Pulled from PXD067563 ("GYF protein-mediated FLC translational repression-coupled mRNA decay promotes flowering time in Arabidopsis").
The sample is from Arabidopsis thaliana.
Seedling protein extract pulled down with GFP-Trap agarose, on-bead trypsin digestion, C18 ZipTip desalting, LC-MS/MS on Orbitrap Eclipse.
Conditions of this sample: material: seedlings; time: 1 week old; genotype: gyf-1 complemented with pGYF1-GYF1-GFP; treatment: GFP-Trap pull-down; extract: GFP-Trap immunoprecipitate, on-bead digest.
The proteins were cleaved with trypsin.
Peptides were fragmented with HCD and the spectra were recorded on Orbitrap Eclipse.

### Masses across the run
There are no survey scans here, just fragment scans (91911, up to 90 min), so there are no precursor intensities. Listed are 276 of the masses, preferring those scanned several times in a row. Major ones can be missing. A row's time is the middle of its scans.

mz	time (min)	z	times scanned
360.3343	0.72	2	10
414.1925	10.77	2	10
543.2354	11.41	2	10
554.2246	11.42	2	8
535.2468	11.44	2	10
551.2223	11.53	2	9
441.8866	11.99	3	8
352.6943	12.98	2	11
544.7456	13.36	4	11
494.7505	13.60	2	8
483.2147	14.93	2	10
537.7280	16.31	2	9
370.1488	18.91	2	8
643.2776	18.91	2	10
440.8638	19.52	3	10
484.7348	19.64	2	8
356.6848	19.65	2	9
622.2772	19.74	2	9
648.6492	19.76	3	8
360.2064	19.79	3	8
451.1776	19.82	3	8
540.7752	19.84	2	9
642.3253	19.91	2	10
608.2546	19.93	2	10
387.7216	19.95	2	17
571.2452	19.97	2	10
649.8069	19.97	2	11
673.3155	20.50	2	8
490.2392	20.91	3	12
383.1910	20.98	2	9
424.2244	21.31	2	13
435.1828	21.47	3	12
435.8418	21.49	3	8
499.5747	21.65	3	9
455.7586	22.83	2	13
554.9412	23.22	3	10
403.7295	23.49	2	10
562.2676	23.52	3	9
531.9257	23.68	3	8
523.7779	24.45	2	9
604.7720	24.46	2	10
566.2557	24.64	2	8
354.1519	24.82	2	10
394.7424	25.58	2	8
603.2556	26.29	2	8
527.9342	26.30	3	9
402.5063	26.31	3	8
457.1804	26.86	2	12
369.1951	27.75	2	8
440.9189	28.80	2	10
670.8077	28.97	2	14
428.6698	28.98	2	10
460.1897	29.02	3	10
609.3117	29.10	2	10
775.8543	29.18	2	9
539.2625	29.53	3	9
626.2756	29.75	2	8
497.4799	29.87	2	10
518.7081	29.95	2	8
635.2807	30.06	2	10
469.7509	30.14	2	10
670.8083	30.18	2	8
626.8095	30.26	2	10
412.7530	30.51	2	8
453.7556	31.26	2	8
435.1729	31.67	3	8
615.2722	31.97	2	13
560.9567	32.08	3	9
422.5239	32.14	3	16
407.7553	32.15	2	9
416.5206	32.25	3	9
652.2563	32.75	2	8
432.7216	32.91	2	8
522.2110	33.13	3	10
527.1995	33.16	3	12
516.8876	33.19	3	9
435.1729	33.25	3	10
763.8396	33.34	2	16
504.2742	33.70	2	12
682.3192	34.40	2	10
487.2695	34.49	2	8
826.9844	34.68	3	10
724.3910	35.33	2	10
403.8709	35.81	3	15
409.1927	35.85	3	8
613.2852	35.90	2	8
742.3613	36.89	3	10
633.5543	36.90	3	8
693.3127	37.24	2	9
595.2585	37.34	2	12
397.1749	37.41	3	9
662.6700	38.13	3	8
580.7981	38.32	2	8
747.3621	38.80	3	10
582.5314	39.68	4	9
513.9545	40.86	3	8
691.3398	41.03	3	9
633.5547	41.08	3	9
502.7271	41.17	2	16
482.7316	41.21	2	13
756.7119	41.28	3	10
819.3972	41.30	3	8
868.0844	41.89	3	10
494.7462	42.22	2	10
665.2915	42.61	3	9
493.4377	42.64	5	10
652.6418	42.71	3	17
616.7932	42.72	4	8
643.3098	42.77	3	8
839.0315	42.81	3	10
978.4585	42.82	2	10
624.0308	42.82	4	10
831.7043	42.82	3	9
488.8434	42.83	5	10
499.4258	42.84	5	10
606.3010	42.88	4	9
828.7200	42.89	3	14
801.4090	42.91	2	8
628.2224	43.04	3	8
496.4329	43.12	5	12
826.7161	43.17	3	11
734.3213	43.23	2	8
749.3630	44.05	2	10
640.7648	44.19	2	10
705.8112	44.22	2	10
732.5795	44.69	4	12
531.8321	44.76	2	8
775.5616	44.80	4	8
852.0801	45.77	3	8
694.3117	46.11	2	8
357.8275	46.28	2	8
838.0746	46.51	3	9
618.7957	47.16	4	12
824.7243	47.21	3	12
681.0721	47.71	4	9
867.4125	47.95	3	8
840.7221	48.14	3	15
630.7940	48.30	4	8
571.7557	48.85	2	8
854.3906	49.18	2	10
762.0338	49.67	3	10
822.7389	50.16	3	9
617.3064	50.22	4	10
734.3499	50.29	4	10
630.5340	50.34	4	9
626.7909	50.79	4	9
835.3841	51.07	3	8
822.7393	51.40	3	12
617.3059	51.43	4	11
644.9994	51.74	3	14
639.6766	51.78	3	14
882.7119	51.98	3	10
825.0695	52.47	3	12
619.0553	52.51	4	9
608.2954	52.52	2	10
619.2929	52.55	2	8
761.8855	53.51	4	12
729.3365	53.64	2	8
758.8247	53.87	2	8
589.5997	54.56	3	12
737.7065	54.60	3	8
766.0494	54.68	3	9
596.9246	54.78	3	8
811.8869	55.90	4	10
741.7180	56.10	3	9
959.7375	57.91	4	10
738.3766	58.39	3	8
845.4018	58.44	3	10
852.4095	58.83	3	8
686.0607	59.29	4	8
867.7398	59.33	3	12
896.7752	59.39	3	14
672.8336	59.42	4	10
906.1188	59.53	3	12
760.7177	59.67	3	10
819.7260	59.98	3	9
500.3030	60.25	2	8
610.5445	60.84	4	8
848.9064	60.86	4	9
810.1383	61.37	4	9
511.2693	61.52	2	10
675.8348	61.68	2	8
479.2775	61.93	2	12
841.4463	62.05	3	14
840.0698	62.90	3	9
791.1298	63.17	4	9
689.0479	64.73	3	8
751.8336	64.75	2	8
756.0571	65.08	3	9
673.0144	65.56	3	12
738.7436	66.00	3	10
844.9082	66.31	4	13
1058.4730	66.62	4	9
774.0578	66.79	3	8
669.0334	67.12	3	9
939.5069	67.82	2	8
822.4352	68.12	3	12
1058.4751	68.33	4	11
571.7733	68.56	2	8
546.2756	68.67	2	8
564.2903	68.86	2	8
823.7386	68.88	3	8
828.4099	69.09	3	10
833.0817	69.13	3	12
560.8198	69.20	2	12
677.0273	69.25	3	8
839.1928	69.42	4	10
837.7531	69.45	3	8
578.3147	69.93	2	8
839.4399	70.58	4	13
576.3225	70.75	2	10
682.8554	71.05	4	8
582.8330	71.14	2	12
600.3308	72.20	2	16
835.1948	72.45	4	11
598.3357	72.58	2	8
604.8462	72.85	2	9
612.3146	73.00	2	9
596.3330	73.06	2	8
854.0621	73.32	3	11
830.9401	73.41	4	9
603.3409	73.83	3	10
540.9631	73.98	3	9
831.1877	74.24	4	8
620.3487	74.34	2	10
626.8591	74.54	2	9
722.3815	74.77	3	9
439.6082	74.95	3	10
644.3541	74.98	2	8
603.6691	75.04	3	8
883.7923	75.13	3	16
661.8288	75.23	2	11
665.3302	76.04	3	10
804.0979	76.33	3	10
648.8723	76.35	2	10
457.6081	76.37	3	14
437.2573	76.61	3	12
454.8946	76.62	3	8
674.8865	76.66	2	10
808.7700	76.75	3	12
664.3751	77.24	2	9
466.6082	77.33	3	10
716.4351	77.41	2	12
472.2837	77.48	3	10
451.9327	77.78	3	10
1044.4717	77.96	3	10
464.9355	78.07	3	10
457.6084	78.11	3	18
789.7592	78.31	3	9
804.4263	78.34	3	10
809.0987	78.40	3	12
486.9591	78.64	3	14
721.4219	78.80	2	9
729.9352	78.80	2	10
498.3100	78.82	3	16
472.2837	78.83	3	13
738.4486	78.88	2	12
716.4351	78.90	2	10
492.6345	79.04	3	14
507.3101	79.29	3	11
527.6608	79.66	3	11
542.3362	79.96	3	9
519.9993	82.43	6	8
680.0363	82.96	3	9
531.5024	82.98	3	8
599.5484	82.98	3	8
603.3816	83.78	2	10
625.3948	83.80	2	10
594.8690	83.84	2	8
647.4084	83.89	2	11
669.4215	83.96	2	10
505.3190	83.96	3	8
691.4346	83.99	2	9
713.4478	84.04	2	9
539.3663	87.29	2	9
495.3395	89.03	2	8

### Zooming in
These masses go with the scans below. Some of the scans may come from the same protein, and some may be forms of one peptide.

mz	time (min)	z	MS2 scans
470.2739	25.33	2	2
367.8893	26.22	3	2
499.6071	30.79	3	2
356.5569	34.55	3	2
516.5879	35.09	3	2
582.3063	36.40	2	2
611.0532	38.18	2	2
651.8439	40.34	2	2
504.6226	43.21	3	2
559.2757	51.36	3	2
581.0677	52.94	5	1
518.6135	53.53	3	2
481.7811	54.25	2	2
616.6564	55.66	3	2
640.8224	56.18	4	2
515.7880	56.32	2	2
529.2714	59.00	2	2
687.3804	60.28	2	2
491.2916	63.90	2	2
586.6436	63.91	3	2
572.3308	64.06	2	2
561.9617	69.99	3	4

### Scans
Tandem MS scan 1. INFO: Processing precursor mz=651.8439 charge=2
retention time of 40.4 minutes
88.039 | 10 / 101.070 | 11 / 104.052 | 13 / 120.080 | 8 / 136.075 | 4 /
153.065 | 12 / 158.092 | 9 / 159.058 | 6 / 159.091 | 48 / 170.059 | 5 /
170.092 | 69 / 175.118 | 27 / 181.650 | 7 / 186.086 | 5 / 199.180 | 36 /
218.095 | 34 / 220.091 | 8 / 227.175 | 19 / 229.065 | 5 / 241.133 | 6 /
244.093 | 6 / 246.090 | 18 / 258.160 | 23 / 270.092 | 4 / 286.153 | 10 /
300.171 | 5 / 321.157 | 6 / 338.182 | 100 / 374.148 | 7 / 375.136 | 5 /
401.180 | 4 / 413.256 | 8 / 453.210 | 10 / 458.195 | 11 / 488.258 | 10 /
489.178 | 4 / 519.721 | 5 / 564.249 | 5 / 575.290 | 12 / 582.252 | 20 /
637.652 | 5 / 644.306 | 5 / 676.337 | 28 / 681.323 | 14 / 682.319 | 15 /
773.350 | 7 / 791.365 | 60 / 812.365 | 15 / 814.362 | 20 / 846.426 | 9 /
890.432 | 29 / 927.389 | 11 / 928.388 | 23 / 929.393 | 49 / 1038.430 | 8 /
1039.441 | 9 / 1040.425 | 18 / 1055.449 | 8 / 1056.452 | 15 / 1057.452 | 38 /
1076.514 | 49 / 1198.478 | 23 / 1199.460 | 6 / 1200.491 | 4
Proposed sequence: IIWVDTSGQQR
Posterior probability: 99%
Explained peaks: 175.118: y1, 488.258: y4, 575.290: y5, 676.337: y6, 791.365: y7, 890.432: y8, 1076.514: y9, 227.175: b2, 413.256: b3, 158.092: y1-NH3, 286.153: y2-NH3, 773.350: y7-H2O, 199.180: a2, 401.180: int(WVD), 88.039: D immonium, 101.070: Q immonium, 159.091: W immonium
Probably mixed in: NMQDMVEDYR (2+, m/z 650.77): 246.090: b2, 338.182: y2, 374.148: b3, 453.210: y3, 489.178: b4, 582.252: y4, 681.323: y5, 812.365: y6, 927.389: y7, 1055.449: y8

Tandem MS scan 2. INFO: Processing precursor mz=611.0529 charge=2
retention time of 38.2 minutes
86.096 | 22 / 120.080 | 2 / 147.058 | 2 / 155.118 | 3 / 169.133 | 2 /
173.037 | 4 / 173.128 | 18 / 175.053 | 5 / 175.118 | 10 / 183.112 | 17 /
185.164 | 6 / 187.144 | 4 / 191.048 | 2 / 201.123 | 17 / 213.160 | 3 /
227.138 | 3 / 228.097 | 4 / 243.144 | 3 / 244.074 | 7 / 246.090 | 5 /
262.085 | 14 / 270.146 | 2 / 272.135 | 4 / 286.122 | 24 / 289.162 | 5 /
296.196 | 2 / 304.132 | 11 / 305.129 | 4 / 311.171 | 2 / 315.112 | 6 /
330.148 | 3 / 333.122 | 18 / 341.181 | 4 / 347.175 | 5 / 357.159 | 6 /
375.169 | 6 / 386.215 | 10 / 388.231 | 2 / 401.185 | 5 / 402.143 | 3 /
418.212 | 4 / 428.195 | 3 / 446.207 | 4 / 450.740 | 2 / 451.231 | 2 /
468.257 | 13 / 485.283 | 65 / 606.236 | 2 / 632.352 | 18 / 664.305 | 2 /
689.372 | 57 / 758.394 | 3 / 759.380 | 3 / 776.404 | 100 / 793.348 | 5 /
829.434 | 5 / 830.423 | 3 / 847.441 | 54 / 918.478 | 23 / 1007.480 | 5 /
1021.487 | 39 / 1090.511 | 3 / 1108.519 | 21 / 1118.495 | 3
Proposed sequence: no confident match

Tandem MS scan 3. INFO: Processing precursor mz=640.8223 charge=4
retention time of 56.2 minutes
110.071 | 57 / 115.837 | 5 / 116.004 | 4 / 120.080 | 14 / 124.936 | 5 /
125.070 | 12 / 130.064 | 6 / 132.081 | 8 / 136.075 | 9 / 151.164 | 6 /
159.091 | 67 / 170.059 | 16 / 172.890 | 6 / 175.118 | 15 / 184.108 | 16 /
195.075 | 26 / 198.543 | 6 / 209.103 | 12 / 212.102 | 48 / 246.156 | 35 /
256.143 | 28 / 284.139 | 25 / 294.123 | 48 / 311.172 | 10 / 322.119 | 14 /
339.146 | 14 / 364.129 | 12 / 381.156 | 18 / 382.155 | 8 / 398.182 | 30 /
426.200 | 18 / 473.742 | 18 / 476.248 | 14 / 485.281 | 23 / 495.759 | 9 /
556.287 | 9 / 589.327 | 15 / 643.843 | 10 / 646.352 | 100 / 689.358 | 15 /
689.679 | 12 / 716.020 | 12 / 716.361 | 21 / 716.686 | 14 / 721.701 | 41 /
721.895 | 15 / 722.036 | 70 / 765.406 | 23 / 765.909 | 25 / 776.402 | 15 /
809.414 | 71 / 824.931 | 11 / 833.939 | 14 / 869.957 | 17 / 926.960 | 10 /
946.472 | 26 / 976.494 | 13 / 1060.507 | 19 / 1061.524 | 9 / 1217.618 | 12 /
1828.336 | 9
Proposed sequence: NPWPNVDAHSGVLLNHYGLTEAR
Posterior probability: 99%
Explained peaks: 175.118: y1, 246.156: y2, 476.248: y4, 589.327: y5, 646.352: y6, 809.414: y7, 946.472: y8, 473.742: y8++, 1060.507: y9, 643.843: y11++, 721.895: y13++, 765.406: y14++, 833.939: y15++, 556.287: y15+++, 926.960: y17++, 976.494: y18++, 689.358: y19+++, 721.701: y20+++, 212.102: b2, 398.182: b3, 824.931: y15-H2O++, 195.075: b2-NH3, 381.156: b3-NH3, 184.108: a2, 209.103: int(AH), 256.143: int(PW-CO), 284.139: int(PW), 311.172: int(PNV), 426.200: int(PNVD), 110.071: H immonium, 136.075: Y immonium, 159.091: W immonium, 722.036: y20+++ M+1, 765.909: y14++ M+1

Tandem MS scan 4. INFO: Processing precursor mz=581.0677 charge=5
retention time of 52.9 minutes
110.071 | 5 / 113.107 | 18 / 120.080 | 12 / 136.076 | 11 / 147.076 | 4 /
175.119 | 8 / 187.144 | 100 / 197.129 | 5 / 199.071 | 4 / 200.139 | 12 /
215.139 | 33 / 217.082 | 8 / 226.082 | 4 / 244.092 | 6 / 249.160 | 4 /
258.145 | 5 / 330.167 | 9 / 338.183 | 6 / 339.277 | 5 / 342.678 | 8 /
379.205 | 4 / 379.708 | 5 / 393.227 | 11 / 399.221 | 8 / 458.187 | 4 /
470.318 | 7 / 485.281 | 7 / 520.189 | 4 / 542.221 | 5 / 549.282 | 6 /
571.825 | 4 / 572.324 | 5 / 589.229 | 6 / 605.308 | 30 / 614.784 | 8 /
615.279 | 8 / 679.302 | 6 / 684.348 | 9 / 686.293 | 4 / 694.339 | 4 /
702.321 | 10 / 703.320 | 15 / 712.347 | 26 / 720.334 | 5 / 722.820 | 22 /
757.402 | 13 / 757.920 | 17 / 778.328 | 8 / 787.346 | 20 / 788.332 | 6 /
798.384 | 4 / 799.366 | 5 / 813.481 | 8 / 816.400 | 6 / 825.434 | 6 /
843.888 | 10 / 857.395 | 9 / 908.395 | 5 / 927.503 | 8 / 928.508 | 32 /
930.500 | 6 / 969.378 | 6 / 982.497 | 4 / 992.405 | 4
Proposed sequence: ISHPNYISSSEIESEFSHHDPDFAR
Posterior probability: 99%
Explained peaks: 175.119: y1, 393.227: y3, 605.308: y5, 720.334: y6, 857.395: y7, 614.784: y10++, 679.302: y11++, 722.820: y12++, 787.346: y13++, 843.888: y14++, 908.395: y15++, 338.183: b3, 549.282: b5, 712.347: b6, 825.434: b7, 702.321: y6-H2O, 703.320: y6-NH3, 778.328: y13-H2O++, 694.339: b6-H2O, 684.348: a6, 330.167: int(SEI), 110.071: H immonium, 120.080: F immonium, 136.076: Y immonium

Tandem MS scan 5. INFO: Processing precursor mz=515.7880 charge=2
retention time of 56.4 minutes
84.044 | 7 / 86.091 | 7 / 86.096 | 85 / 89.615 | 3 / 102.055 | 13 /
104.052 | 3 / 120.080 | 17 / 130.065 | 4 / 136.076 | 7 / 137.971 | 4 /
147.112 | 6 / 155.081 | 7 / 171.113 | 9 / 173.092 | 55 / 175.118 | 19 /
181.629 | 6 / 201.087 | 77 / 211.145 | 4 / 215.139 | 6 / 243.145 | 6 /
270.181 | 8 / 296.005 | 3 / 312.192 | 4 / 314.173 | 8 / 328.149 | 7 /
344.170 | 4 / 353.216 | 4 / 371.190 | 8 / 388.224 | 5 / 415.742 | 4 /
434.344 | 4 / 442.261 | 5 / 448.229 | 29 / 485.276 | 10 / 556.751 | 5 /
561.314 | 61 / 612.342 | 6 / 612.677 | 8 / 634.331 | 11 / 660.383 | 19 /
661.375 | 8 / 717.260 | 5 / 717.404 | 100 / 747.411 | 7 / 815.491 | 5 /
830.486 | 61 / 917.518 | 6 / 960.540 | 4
Proposed sequence: AELGVLSWR
Posterior probability: 99%
Explained peaks: 175.118: y1, 448.229: y3, 561.314: y4, 660.383: y5, 717.404: y6, 830.486: y7, 415.742: y7++, 201.087: b2, 314.173: b3, 371.190: b4, 344.170: y2-NH3, 173.092: a2, 171.113: int(LG), 270.181: int(LGV), 84.044: E-H2O immonium, 86.096: L/I immonium, 102.055: E immonium

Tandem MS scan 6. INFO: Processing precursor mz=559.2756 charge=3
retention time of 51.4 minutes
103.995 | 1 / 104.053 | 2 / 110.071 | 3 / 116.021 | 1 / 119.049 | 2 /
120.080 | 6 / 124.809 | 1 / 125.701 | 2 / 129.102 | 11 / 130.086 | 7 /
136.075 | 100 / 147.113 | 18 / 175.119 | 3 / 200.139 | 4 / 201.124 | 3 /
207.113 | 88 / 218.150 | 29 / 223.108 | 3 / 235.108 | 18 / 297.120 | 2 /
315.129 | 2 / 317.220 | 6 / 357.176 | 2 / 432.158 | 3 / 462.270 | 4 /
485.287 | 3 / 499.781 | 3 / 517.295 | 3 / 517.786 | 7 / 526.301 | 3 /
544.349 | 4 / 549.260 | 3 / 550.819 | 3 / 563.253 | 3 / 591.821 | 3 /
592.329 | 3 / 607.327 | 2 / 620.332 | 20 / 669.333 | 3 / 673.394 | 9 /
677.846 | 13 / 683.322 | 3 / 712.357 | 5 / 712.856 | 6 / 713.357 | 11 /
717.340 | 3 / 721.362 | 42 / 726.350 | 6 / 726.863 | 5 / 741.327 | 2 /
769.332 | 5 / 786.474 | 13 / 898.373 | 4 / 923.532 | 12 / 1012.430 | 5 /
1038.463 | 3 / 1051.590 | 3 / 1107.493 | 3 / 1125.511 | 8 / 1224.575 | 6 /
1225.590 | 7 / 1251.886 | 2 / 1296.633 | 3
Proposed sequence: AYSN(deam)GMQHLENLVAK
Posterior probability: 90%
Explained peaks: 147.113: y1, 218.150: y2, 317.220: y3, 544.349: y5, 673.394: y6, 786.474: y7, 923.532: y8, 462.270: y8++, 1051.590: y9, 526.301: y9++, 591.821: y10++, 620.332: y11++, 677.846: y12++, 721.362: y13++, 235.108: b2, 129.102: y1-H2O, 130.086: y1-NH3, 200.139: y2-H2O, 201.124: y2-NH3, 517.295: y9-H2O++, 517.786: y9-NH3++, 669.333: y12-NH3++, 712.357: y13-H2O++, 712.856: y13-NH3++, 207.113: a2, 357.176: int(LEN), 432.158: int(N(deam)GMQ), 104.053: M immonium, 110.071: H immonium, 136.075: Y immonium

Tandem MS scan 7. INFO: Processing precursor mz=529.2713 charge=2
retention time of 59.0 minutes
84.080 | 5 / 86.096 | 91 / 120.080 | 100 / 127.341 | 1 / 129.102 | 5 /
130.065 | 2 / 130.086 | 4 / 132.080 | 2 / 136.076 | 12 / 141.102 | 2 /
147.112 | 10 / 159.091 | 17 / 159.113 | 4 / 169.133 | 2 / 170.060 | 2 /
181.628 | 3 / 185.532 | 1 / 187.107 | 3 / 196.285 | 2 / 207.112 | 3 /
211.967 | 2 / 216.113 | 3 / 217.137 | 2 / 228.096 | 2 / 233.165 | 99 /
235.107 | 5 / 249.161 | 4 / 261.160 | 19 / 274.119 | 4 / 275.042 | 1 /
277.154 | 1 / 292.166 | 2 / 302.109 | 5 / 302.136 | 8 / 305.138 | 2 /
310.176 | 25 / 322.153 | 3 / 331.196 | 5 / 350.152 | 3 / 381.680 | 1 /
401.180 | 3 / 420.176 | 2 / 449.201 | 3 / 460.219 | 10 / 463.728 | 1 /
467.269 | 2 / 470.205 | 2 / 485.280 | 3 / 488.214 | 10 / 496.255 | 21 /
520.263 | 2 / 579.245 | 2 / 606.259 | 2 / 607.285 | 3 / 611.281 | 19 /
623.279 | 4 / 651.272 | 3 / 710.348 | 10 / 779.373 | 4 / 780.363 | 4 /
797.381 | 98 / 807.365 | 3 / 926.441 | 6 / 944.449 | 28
Proposed sequence: LFSVDWYK
Posterior probability: 99%
Explained peaks: 147.112: y1, 310.176: y2, 496.255: y3, 611.281: y4, 710.348: y5, 797.381: y6, 944.449: y7, 261.160: b2, 129.102: y1-H2O, 130.086: y1-NH3, 292.166: y2-H2O, 779.373: y6-H2O, 926.441: y7-H2O, 463.728: y7-H2O++, 233.165: a2, 520.263: p-H2O++, 159.113: int(SV-CO), 187.107: int(SV), 207.112: int(FS-CO), 235.107: int(FS), 302.136: int(SVD), 401.180: int(VDW), 449.201: int(FSVD), 488.214: int(SVDW), 84.080: K-NH3 immonium, 86.096: L/I immonium, 120.080: F immonium, 136.076: Y immonium, 159.091: W immonium

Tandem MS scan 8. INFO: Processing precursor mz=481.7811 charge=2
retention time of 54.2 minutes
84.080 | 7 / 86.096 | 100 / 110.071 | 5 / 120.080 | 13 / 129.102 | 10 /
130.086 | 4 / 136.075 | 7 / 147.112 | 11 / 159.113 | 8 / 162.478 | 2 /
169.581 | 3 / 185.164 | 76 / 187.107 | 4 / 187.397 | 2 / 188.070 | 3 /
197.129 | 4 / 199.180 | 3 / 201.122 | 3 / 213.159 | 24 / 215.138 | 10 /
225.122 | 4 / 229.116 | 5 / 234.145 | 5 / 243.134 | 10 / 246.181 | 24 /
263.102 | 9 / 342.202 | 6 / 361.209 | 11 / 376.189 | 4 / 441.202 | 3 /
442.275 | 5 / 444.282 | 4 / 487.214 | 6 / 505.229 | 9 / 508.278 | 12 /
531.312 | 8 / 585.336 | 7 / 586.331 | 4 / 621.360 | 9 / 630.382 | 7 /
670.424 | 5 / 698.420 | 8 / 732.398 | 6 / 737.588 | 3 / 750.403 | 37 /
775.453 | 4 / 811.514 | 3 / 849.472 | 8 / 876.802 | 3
Proposed sequence: LVEIFDVK
Posterior probability: 99%
Explained peaks: 147.112: y1, 246.181: y2, 361.209: y3, 508.278: y4, 621.360: y5, 750.403: y6, 849.472: y7, 213.159: b2, 342.202: b3, 129.102: y1-H2O, 130.086: y1-NH3, 732.398: y6-H2O, 185.164: a2, 201.122: int(VE-CO), 215.138: int(EI-CO), 225.122: int(EI-H2O), 229.116: int(VE), 243.134: int(EI), 263.102: int(FD), 376.189: int(IFD), 505.229: int(EIFD), 84.080: K-NH3 immonium, 86.096: L/I immonium, 120.080: F immonium
Probably mixed in: IRVESLLVSPISK (3+, m/z 480.96): 234.145: y2, 444.282: y4, 531.312: y5, 585.336: b5, 630.382: y6, 698.420: b6

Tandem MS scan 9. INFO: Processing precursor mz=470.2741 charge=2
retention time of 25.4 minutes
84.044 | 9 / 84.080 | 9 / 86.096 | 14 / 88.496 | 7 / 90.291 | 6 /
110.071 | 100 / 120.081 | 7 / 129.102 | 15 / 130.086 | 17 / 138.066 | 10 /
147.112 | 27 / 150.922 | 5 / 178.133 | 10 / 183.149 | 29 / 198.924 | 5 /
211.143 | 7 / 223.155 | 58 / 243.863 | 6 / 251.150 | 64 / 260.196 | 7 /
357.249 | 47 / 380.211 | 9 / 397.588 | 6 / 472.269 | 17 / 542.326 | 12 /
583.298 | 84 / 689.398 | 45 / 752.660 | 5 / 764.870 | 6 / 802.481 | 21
Proposed sequence: HLFGQPIK
Posterior probability: 99%
Explained peaks: 147.112: y1, 260.196: y2, 357.249: y3, 542.326: y5, 689.398: y6, 802.481: y7, 251.150: b2, 583.298: b5, 129.102: y1-H2O, 130.086: y1-NH3, 380.211: b3-H2O, 223.155: a2, 183.149: int(PI-CO), 211.143: int(PI), 84.044: Q-NH3 immonium, 84.080: K-NH3 immonium, 86.096: L/I immonium, 110.071: H immonium, 120.081: F immonium

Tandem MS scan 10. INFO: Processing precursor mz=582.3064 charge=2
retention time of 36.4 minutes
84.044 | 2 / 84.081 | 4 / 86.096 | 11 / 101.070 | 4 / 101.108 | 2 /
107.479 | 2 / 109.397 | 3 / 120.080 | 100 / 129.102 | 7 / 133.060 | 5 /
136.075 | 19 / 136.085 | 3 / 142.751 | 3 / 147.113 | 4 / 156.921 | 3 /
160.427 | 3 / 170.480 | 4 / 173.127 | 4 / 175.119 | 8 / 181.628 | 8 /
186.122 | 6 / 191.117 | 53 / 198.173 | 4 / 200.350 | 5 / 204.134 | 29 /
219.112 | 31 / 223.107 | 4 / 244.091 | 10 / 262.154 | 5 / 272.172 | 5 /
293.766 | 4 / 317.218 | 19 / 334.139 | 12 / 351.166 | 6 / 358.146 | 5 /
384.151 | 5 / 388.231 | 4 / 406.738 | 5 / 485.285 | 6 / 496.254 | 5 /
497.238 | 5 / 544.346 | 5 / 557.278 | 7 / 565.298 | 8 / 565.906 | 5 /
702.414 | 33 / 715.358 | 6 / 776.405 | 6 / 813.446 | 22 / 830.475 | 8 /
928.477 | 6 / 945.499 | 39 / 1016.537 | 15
Proposed sequence: FADQGTNLLGK
Posterior probability: 99%
Explained peaks: 147.113: y1, 204.134: y2, 317.218: y3, 544.346: y5, 702.414: y7, 830.475: y8, 945.499: y9, 1016.537: y10, 219.112: b2, 334.139: b3, 129.102: y1-H2O, 186.122: y2-H2O, 813.446: y8-NH3, 406.738: y8-H2O++, 928.477: y9-NH3, 191.117: a2, 244.091: int(DQ), 84.044: Q-NH3 immonium, 84.081: K-NH3 immonium, 86.096: L/I immonium, 101.070: Q immonium, 101.108: K immonium, 120.080: F immonium

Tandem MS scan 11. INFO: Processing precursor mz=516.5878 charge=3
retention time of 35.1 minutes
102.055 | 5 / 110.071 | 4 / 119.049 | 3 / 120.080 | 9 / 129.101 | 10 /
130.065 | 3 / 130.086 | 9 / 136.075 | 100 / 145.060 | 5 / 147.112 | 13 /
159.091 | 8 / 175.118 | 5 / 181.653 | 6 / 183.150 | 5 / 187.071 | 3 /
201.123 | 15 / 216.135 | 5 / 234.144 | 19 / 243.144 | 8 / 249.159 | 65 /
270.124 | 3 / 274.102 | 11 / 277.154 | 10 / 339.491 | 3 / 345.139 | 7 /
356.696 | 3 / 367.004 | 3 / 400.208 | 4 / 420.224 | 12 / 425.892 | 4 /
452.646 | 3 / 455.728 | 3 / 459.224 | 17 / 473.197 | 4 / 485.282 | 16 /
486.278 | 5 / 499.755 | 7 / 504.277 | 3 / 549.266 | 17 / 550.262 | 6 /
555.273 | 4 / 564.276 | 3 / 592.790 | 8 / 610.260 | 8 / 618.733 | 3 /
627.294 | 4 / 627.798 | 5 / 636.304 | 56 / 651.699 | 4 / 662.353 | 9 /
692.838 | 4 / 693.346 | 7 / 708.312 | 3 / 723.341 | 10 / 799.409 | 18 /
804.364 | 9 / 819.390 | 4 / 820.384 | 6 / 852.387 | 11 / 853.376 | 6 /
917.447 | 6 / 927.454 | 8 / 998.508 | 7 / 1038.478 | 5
Proposed sequence: YLSGEAQHIEWSK
Posterior probability: 99%
Explained peaks: 147.112: y1, 234.144: y2, 420.224: y3, 549.266: y4, 662.353: y5, 799.409: y6, 400.208: y6++, 998.508: y8, 499.755: y8++, 564.276: y9++, 592.790: y10++, 636.304: y11++, 692.838: y12++, 277.154: b2, 129.101: y1-H2O, 130.086: y1-NH3, 216.135: y2-H2O, 455.728: y7-NH3++, 555.273: y9-H2O++, 627.294: y11-H2O++, 627.798: y11-NH3++, 249.159: a2, 145.060: int(SG), 187.071: int(GE), 201.123: int(LS), 274.102: int(SGE), 345.139: int(SGEA), 102.055: E immonium, 110.071: H immonium, 136.075: Y immonium, 159.091: W immonium

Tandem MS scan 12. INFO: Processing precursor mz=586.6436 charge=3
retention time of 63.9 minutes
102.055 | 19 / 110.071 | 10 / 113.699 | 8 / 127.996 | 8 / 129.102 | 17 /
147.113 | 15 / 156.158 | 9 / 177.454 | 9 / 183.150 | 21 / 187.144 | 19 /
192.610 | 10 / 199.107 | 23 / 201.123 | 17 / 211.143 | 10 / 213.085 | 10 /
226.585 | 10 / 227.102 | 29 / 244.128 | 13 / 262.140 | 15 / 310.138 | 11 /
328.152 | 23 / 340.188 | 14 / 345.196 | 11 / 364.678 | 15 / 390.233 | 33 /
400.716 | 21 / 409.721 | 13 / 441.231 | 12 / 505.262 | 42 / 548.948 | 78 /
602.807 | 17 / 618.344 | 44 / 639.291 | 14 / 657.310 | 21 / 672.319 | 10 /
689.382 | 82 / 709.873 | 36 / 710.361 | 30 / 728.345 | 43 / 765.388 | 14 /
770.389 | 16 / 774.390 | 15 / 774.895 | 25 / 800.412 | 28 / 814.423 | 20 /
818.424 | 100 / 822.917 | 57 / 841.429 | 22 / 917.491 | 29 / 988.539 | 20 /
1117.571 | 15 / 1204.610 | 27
Proposed sequence: LPETLSEAVEALDKDK
Posterior probability: 99%
Explained peaks: 147.113: y1, 262.140: y2, 390.233: y3, 505.262: y4, 618.344: y5, 689.382: y6, 345.196: y6++, 818.424: y7, 409.721: y7++, 917.491: y8, 988.539: y9, 1117.571: y10, 1204.610: y11, 602.807: y11++, 709.873: y13++, 774.390: y14++, 822.917: y15++, 548.948: y15+++, 211.143: b2, 340.188: b3, 441.231: b4, 770.389: b7, 841.429: b8, 129.102: y1-H2O, 244.128: y2-H2O, 800.412: y7-H2O, 400.716: y7-H2O++, 765.388: y14-H2O++, 183.150: a2, 199.107: int(PE-CO), 201.123: int(LS), 227.102: int(PE), 310.138: int(PET-H2O), 328.152: int(PET), 657.310: int(PETLSE), 102.055: E immonium, 774.895: y14++ M+1

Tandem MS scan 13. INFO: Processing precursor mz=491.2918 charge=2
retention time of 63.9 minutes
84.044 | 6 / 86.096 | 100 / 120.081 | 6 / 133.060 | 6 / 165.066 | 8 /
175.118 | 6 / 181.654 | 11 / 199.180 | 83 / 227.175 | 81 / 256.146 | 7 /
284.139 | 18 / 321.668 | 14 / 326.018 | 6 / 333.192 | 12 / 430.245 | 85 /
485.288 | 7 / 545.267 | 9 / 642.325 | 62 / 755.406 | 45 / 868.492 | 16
Proposed sequence: LLLPDPWK
Posterior probability: 99%
Explained peaks: 333.192: y2, 430.245: y3, 545.267: y4, 642.325: y5, 321.668: y5++, 755.406: y6, 868.492: y7, 227.175: b2, 199.180: a2, 256.146: int(PW-CO), 284.139: int(PW), 86.096: L/I immonium

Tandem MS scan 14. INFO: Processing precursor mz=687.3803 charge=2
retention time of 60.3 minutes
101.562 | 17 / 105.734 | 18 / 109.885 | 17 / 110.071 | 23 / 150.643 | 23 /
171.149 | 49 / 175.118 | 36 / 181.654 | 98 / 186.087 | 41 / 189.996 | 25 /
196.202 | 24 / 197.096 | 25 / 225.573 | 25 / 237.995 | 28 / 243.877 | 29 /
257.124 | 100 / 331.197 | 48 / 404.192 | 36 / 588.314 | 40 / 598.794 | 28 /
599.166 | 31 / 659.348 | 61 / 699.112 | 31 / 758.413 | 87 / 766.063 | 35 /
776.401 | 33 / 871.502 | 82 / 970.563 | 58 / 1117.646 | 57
Proposed sequence: NAAFVLVAGGLGER
Posterior probability: 99%
Explained peaks: 175.118: y1, 588.314: y6, 659.348: y7, 758.413: y8, 871.502: y9, 970.563: y10, 1117.646: y11, 186.087: b2, 257.124: b3, 404.192: b4

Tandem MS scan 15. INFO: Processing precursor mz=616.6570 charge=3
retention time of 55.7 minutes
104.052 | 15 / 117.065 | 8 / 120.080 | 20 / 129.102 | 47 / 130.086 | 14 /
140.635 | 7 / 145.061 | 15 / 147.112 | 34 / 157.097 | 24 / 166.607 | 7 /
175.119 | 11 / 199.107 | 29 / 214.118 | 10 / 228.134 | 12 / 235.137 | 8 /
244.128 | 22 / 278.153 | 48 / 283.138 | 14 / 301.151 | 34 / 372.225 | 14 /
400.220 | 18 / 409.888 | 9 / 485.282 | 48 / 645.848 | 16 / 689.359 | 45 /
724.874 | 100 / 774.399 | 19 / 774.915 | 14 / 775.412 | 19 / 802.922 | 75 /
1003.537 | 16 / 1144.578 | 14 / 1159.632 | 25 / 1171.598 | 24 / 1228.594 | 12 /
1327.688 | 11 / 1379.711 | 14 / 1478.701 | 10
Proposed sequence: SGVGVASMGVMRPELVMK
Posterior probability: 99%
Explained peaks: 147.112: y1, 278.153: y2, 1003.537: y8, 1159.632: y10, 645.848: y11++, 689.359: y12++, 724.874: y13++, 774.399: y14++, 802.922: y15++, 145.061: b2, 244.128: b3, 301.151: b4, 400.220: b5, 129.102: y1-H2O, 130.086: y1-NH3, 283.138: b4-H2O, 117.065: a2, 372.225: a5, 157.097: int(GV), 214.118: int(GVG), 228.134: int(GVA), 104.052: M immonium

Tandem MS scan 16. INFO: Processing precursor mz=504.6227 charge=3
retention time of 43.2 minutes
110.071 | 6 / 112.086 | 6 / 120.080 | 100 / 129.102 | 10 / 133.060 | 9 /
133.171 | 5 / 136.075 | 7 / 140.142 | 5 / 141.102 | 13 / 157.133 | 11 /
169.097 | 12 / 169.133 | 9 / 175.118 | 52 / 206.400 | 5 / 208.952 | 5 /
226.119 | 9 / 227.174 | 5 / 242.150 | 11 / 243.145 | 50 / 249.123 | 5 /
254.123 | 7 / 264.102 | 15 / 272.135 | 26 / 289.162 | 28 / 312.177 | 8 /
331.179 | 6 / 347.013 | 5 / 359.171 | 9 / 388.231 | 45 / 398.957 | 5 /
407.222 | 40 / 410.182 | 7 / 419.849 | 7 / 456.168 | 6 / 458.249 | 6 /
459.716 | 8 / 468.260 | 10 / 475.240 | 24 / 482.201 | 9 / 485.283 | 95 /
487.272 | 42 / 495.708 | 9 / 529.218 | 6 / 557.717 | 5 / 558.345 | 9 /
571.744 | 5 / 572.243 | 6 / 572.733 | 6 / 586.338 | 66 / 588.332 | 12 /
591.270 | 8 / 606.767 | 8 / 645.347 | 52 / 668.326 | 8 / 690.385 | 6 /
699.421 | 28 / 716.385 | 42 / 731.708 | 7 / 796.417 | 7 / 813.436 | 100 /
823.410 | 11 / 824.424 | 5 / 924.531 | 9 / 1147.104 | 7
Proposed sequence: KGGMIVLPAGIYHR
Posterior probability: 99%
Explained peaks: 175.118: y1, 312.177: y2, 475.240: y3, 645.347: y5, 716.385: y6, 813.436: y7, 407.222: y7++, 243.145: b3, 487.272: b5, 586.338: b6, 699.421: b7, 924.531: b10, 169.097: b2-NH3, 226.119: b3-NH3, 558.345: a6, 242.150: int(AGI), 110.071: H immonium, 112.086: R-NH3 immonium, 136.075: Y immonium

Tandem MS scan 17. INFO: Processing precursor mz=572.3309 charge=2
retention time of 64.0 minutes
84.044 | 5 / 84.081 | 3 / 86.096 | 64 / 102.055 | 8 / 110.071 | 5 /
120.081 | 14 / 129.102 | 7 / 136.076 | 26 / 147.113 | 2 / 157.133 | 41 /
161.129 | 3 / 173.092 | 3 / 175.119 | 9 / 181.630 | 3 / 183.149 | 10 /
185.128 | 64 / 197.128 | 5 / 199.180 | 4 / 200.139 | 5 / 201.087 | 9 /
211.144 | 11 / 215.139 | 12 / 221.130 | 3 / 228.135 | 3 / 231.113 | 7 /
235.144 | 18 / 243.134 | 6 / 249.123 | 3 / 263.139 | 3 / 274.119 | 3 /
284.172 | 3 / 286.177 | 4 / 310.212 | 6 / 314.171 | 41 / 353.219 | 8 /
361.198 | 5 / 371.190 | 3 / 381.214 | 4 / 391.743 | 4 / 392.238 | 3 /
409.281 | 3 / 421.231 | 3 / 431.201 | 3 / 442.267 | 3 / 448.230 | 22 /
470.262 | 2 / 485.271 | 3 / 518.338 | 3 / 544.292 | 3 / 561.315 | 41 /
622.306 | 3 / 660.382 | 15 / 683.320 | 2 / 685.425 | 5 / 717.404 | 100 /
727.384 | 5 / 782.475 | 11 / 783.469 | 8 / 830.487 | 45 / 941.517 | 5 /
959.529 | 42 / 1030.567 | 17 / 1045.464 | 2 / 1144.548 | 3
Compared with scan 5, this peptide measures about 113.09 Da heavier. The peaks in common include that scan's y1, y3, y4, y5, y6 and y7. Moved by the same mass: that scan's b2 to 314.171 (b3 here).
Proposed sequence: LAELGVLSWR
Posterior probability: 99%
Explained peaks: 175.119: y1, 361.198: y2, 448.230: y3, 561.315: y4, 660.382: y5, 717.404: y6, 830.487: y7, 959.529: y8, 1030.567: y9, 185.128: b2, 314.171: b3, 431.201: y3-NH3, 544.292: y4-NH3, 941.517: y8-H2O, 157.133: a2, 286.177: a3, 173.092: int(AE-CO), 201.087: int(AE), 215.139: int(EL-CO), 243.134: int(EL), 274.119: int(SW), 371.190: int(AELG), 84.044: E-H2O immonium, 86.096: L/I immonium, 102.055: E immonium

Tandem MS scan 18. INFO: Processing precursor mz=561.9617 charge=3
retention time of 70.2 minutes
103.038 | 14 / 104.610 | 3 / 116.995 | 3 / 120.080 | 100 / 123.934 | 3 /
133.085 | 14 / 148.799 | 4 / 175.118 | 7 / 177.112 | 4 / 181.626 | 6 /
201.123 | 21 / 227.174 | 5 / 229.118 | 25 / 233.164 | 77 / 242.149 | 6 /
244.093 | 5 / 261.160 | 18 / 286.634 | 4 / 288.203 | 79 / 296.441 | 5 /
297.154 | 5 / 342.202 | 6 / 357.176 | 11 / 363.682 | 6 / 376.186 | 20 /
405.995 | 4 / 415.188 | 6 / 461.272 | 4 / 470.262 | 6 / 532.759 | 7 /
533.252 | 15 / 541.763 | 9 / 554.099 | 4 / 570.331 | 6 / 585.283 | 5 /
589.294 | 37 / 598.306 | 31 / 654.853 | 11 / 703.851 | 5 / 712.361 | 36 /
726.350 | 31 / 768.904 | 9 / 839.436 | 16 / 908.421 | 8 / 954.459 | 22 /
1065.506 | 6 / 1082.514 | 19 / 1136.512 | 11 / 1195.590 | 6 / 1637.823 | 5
Proposed sequence: FLDILQDLHGEDLR
Posterior probability: 99%
Explained peaks: 175.118: y1, 288.203: y2, 589.294: y5, 726.350: y6, 363.682: y6++, 839.436: y7, 954.459: y8, 1082.514: y9, 541.763: y9++, 1195.590: y10, 598.306: y10++, 654.853: y11++, 712.361: y12++, 768.904: y13++, 261.160: b2, 376.186: b3, 286.634: y5-NH3++, 1065.506: y9-NH3, 532.759: y9-H2O++, 533.252: y9-NH3++, 703.851: y12-NH3++, 233.164: a2, 201.123: int(LD-CO), 227.174: int(IL), 229.118: int(LD), 242.149: int(LQ), 244.093: int(QD), 342.202: int(LDI), 357.176: int(LQD), 470.262: int(DILQ), 120.080: F immonium

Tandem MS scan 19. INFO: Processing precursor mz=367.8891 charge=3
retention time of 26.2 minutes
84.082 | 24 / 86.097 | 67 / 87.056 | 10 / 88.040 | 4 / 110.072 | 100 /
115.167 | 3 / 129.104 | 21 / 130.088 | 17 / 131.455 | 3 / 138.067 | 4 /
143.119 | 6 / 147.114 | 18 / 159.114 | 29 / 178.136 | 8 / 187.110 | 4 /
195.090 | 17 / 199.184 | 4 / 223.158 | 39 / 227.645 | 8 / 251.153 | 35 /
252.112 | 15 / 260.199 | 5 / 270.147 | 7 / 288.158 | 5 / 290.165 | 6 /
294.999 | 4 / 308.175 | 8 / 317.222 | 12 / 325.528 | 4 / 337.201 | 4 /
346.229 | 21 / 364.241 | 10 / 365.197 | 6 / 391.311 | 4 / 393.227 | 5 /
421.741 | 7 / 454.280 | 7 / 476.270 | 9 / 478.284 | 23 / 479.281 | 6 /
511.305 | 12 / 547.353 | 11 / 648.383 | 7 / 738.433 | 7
Proposed sequence: HILNLGHGIK
Posterior probability: 99%
Explained peaks: 147.114: y1, 260.199: y2, 317.222: y3, 159.114: y3++, 454.280: y4, 227.645: y4++, 511.305: y5, 738.433: y7, 251.153: b2, 364.241: b3, 478.284: b4, 648.383: b6, 393.227: b7++, 421.741: b8++, 129.104: y1-H2O, 130.088: y1-NH3, 346.229: b3-H2O, 223.158: a2, 195.090: int(GH), 252.112: int(GHG), 308.175: int(LGH), 365.197: int(LGHG), 84.082: K-NH3 immonium, 86.097: L/I immonium, 87.056: N immonium, 110.072: H immonium

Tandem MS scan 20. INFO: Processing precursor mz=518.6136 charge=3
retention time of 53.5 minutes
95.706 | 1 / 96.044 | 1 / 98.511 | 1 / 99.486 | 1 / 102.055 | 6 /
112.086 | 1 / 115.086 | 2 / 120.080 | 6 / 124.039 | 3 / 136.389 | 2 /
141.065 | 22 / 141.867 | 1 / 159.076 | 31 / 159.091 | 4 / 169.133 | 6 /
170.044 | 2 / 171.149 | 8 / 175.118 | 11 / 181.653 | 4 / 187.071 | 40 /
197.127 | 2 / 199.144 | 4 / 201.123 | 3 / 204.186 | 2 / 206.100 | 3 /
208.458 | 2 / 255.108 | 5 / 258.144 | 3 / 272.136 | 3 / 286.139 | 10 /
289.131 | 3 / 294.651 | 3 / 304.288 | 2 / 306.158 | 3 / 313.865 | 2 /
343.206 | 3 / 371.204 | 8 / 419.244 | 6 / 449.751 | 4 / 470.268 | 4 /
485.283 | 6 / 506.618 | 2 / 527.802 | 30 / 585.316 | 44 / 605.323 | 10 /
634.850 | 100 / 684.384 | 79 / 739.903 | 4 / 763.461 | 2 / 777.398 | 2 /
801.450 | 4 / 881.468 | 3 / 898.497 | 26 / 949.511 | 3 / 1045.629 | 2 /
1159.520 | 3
Proposed sequence: GEVVDRPPVWLMR
Posterior probability: 99%
Explained peaks: 175.118: y1, 306.158: y2, 419.244: y3, 605.323: y4, 801.450: y6, 898.497: y7, 449.751: y7++, 527.802: y8++, 585.316: y9++, 634.850: y10++, 684.384: y11++, 187.071: b2, 286.139: b3, 949.511: b9, 289.131: y2-NH3, 294.651: y4-NH3++, 881.468: y7-NH3, 739.903: y12-H2O++, 159.076: a2, 258.144: a3, 169.133: int(PV-CO), 171.149: int(VV-CO), 197.127: int(PV), 199.144: int(VV), 272.136: int(DR), 371.204: int(VDR), 470.268: int(VVDR), 102.055: E immonium, 112.086: R-NH3 immonium, 159.091: W immonium

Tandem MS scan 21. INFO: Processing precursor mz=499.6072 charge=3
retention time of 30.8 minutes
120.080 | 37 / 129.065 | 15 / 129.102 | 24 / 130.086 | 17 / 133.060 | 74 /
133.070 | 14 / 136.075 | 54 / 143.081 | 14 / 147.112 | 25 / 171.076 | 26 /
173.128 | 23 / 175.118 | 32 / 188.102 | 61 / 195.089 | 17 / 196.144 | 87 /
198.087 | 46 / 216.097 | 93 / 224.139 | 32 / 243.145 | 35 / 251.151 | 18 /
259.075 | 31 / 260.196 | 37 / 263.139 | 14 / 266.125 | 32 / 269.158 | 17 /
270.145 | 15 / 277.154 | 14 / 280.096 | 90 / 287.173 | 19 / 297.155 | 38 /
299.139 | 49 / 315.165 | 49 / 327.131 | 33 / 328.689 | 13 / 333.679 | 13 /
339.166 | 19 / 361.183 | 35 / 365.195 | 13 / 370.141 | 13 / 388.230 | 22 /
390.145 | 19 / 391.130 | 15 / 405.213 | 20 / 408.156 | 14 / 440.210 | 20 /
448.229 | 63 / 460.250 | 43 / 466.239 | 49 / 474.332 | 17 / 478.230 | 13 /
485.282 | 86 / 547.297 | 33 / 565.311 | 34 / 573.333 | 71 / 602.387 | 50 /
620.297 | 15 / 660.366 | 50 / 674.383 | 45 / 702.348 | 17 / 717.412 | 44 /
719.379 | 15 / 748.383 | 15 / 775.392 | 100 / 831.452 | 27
Proposed sequence: GHAVTVTNDGATILK
Posterior probability: 99%
Explained peaks: 147.112: y1, 260.196: y2, 474.332: y4, 602.387: y6, 717.412: y7, 831.452: y8, 195.089: b2, 266.125: b3, 365.195: b4, 466.239: b5, 565.311: b6, 333.679: b7++, 129.102: y1-H2O, 130.086: y1-NH3, 448.229: b5-H2O, 547.297: b6-H2O, 297.155: int(VTN-H2O), 315.165: int(VTN)

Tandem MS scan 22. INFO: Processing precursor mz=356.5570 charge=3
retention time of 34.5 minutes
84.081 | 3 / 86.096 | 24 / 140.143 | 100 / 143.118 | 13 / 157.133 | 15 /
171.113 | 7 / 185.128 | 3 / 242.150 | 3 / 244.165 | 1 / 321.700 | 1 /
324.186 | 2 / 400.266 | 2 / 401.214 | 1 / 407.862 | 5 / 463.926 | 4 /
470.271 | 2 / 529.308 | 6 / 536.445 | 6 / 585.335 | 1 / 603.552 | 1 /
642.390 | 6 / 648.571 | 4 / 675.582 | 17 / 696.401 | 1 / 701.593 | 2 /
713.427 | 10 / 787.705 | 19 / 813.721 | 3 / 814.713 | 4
Proposed sequence: ALGLALERPK
Posterior probability: 99%
Explained peaks: 244.165: y2, 400.266: y3, 529.308: y4, 642.390: y5, 321.700: y5++, 713.427: y6, 185.128: b2, 242.150: b3, 696.401: y6-NH3, 157.133: a2, 470.271: int(ALER), 84.081: K-NH3 immonium, 86.096: L/I immonium

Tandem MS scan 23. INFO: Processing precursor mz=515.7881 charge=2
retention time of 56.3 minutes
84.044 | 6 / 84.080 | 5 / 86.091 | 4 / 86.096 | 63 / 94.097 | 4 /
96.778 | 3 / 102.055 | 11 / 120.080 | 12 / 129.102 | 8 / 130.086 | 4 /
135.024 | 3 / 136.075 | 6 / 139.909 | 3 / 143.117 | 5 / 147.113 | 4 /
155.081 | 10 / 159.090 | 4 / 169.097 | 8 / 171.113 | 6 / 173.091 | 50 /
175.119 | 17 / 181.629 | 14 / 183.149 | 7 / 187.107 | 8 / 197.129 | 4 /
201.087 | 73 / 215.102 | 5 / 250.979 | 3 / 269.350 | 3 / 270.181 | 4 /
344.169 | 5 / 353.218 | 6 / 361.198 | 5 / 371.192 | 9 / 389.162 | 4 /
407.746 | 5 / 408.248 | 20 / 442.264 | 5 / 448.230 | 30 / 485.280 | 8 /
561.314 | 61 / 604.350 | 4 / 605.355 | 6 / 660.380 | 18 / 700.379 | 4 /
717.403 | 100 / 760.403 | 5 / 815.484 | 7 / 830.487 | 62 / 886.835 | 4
The same precursor as scan 5 and at about the same time. Recurring here: that scan's b2, b4, y1, y3, y4, y5, y6 and y7.
Proposed sequence: AELGVLSWR
Posterior probability: 99%
Explained peaks: 175.119: y1, 361.198: y2, 448.230: y3, 561.314: y4, 660.380: y5, 717.403: y6, 830.487: y7, 201.087: b2, 371.192: b4, 344.169: y2-NH3, 700.379: y6-NH3, 173.091: a2, 143.117: int(LG-CO), 171.113: int(LG), 270.181: int(LGV), 84.044: E-H2O immonium, 86.096: L/I immonium, 102.055: E immonium, 159.090: W immonium

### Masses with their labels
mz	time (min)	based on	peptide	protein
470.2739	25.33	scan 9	HLFGQPIK	UBP1C (or a close relative)
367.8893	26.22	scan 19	HILNLGHGIK	HEME2
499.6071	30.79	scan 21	GHAVTVTNDGATILK	CCT2
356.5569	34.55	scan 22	ALGLALERPK	CSY4
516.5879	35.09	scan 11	YLSGEAQHIEWSK	UGP2 (or a close relative)
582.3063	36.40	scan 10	FADQGTNLLGK	GSTF12
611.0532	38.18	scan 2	unassigned	-
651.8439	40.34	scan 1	IIWVDTSGQQR	NODGS
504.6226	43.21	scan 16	KGGMIVLPAGIYHR	ARD3 (or a close relative)
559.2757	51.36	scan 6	AYSN(deam)GMQHLENLVAK	ASA1
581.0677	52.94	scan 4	ISHPNYISSSEIESEFSHHDPDFAR	CpNIFS3
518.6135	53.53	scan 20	GEVVDRPPVWLMR	HEME2
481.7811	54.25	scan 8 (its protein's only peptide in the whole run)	LVEIFDVK	At3g51130 (rests on one peptide)
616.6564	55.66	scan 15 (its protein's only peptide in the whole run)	SGVGVASMGVMRPELVMK	VHA-c2 (or a close relative) (rests on one peptide)
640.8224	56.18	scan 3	NPWPNVDAHSGVLLNHYGLTEAR	CSY4
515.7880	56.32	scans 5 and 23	AELGVLSWR	ARD3 (or a close relative)
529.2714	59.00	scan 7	LFSVDWYK	PPC1
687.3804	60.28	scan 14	NAAFVLVAGGLGER	USP
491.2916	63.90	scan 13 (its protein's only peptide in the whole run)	LLLPDPWK	PDS (rests on one peptide)
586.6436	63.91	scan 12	LPETLSEAVEALDKDK	NODGS
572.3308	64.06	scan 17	LAELGVLSWR	ARD3 (or a close relative)
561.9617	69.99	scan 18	FLDILQDLHGEDLR	PPC1 (or a close relative)

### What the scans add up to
- Scans 1 and 12: 2 peptides of Nodulin/glutamine synthase-like protein (NODGS, F4J9A0). These scans cover residues 424-434 and 798-813 of its 852 residues.
- Scans 3 and 22: 2 peptides of Citrate synthase 4, mitochondrial (CSY4, P20115). These scans cover residues 403-425 and 448-457 of its 474 residues.
- Scans 5, 16, 17 and 23: 3 peptides of Acireductone dioxygenase 3 (ARD3, Q8W108). These scans cover residues 42-51 and 132-145 of its 199 residues. Each could also come from a close relative.
- Scans 7 and 18: 2 peptides of Phosphoenolpyruvate carboxylase 1 (PPC1, Q9MAH0). These scans cover residues 41-54 and 577-584 of its 967 residues. 1 of the peptides could also come from a close relative.
- Scans 19 and 20: 2 peptides of Uroporphyrinogen decarboxylase 2, chloroplastic (HEME2, O22886). These scans cover residues 62-74 and 365-374 of its 394 residues.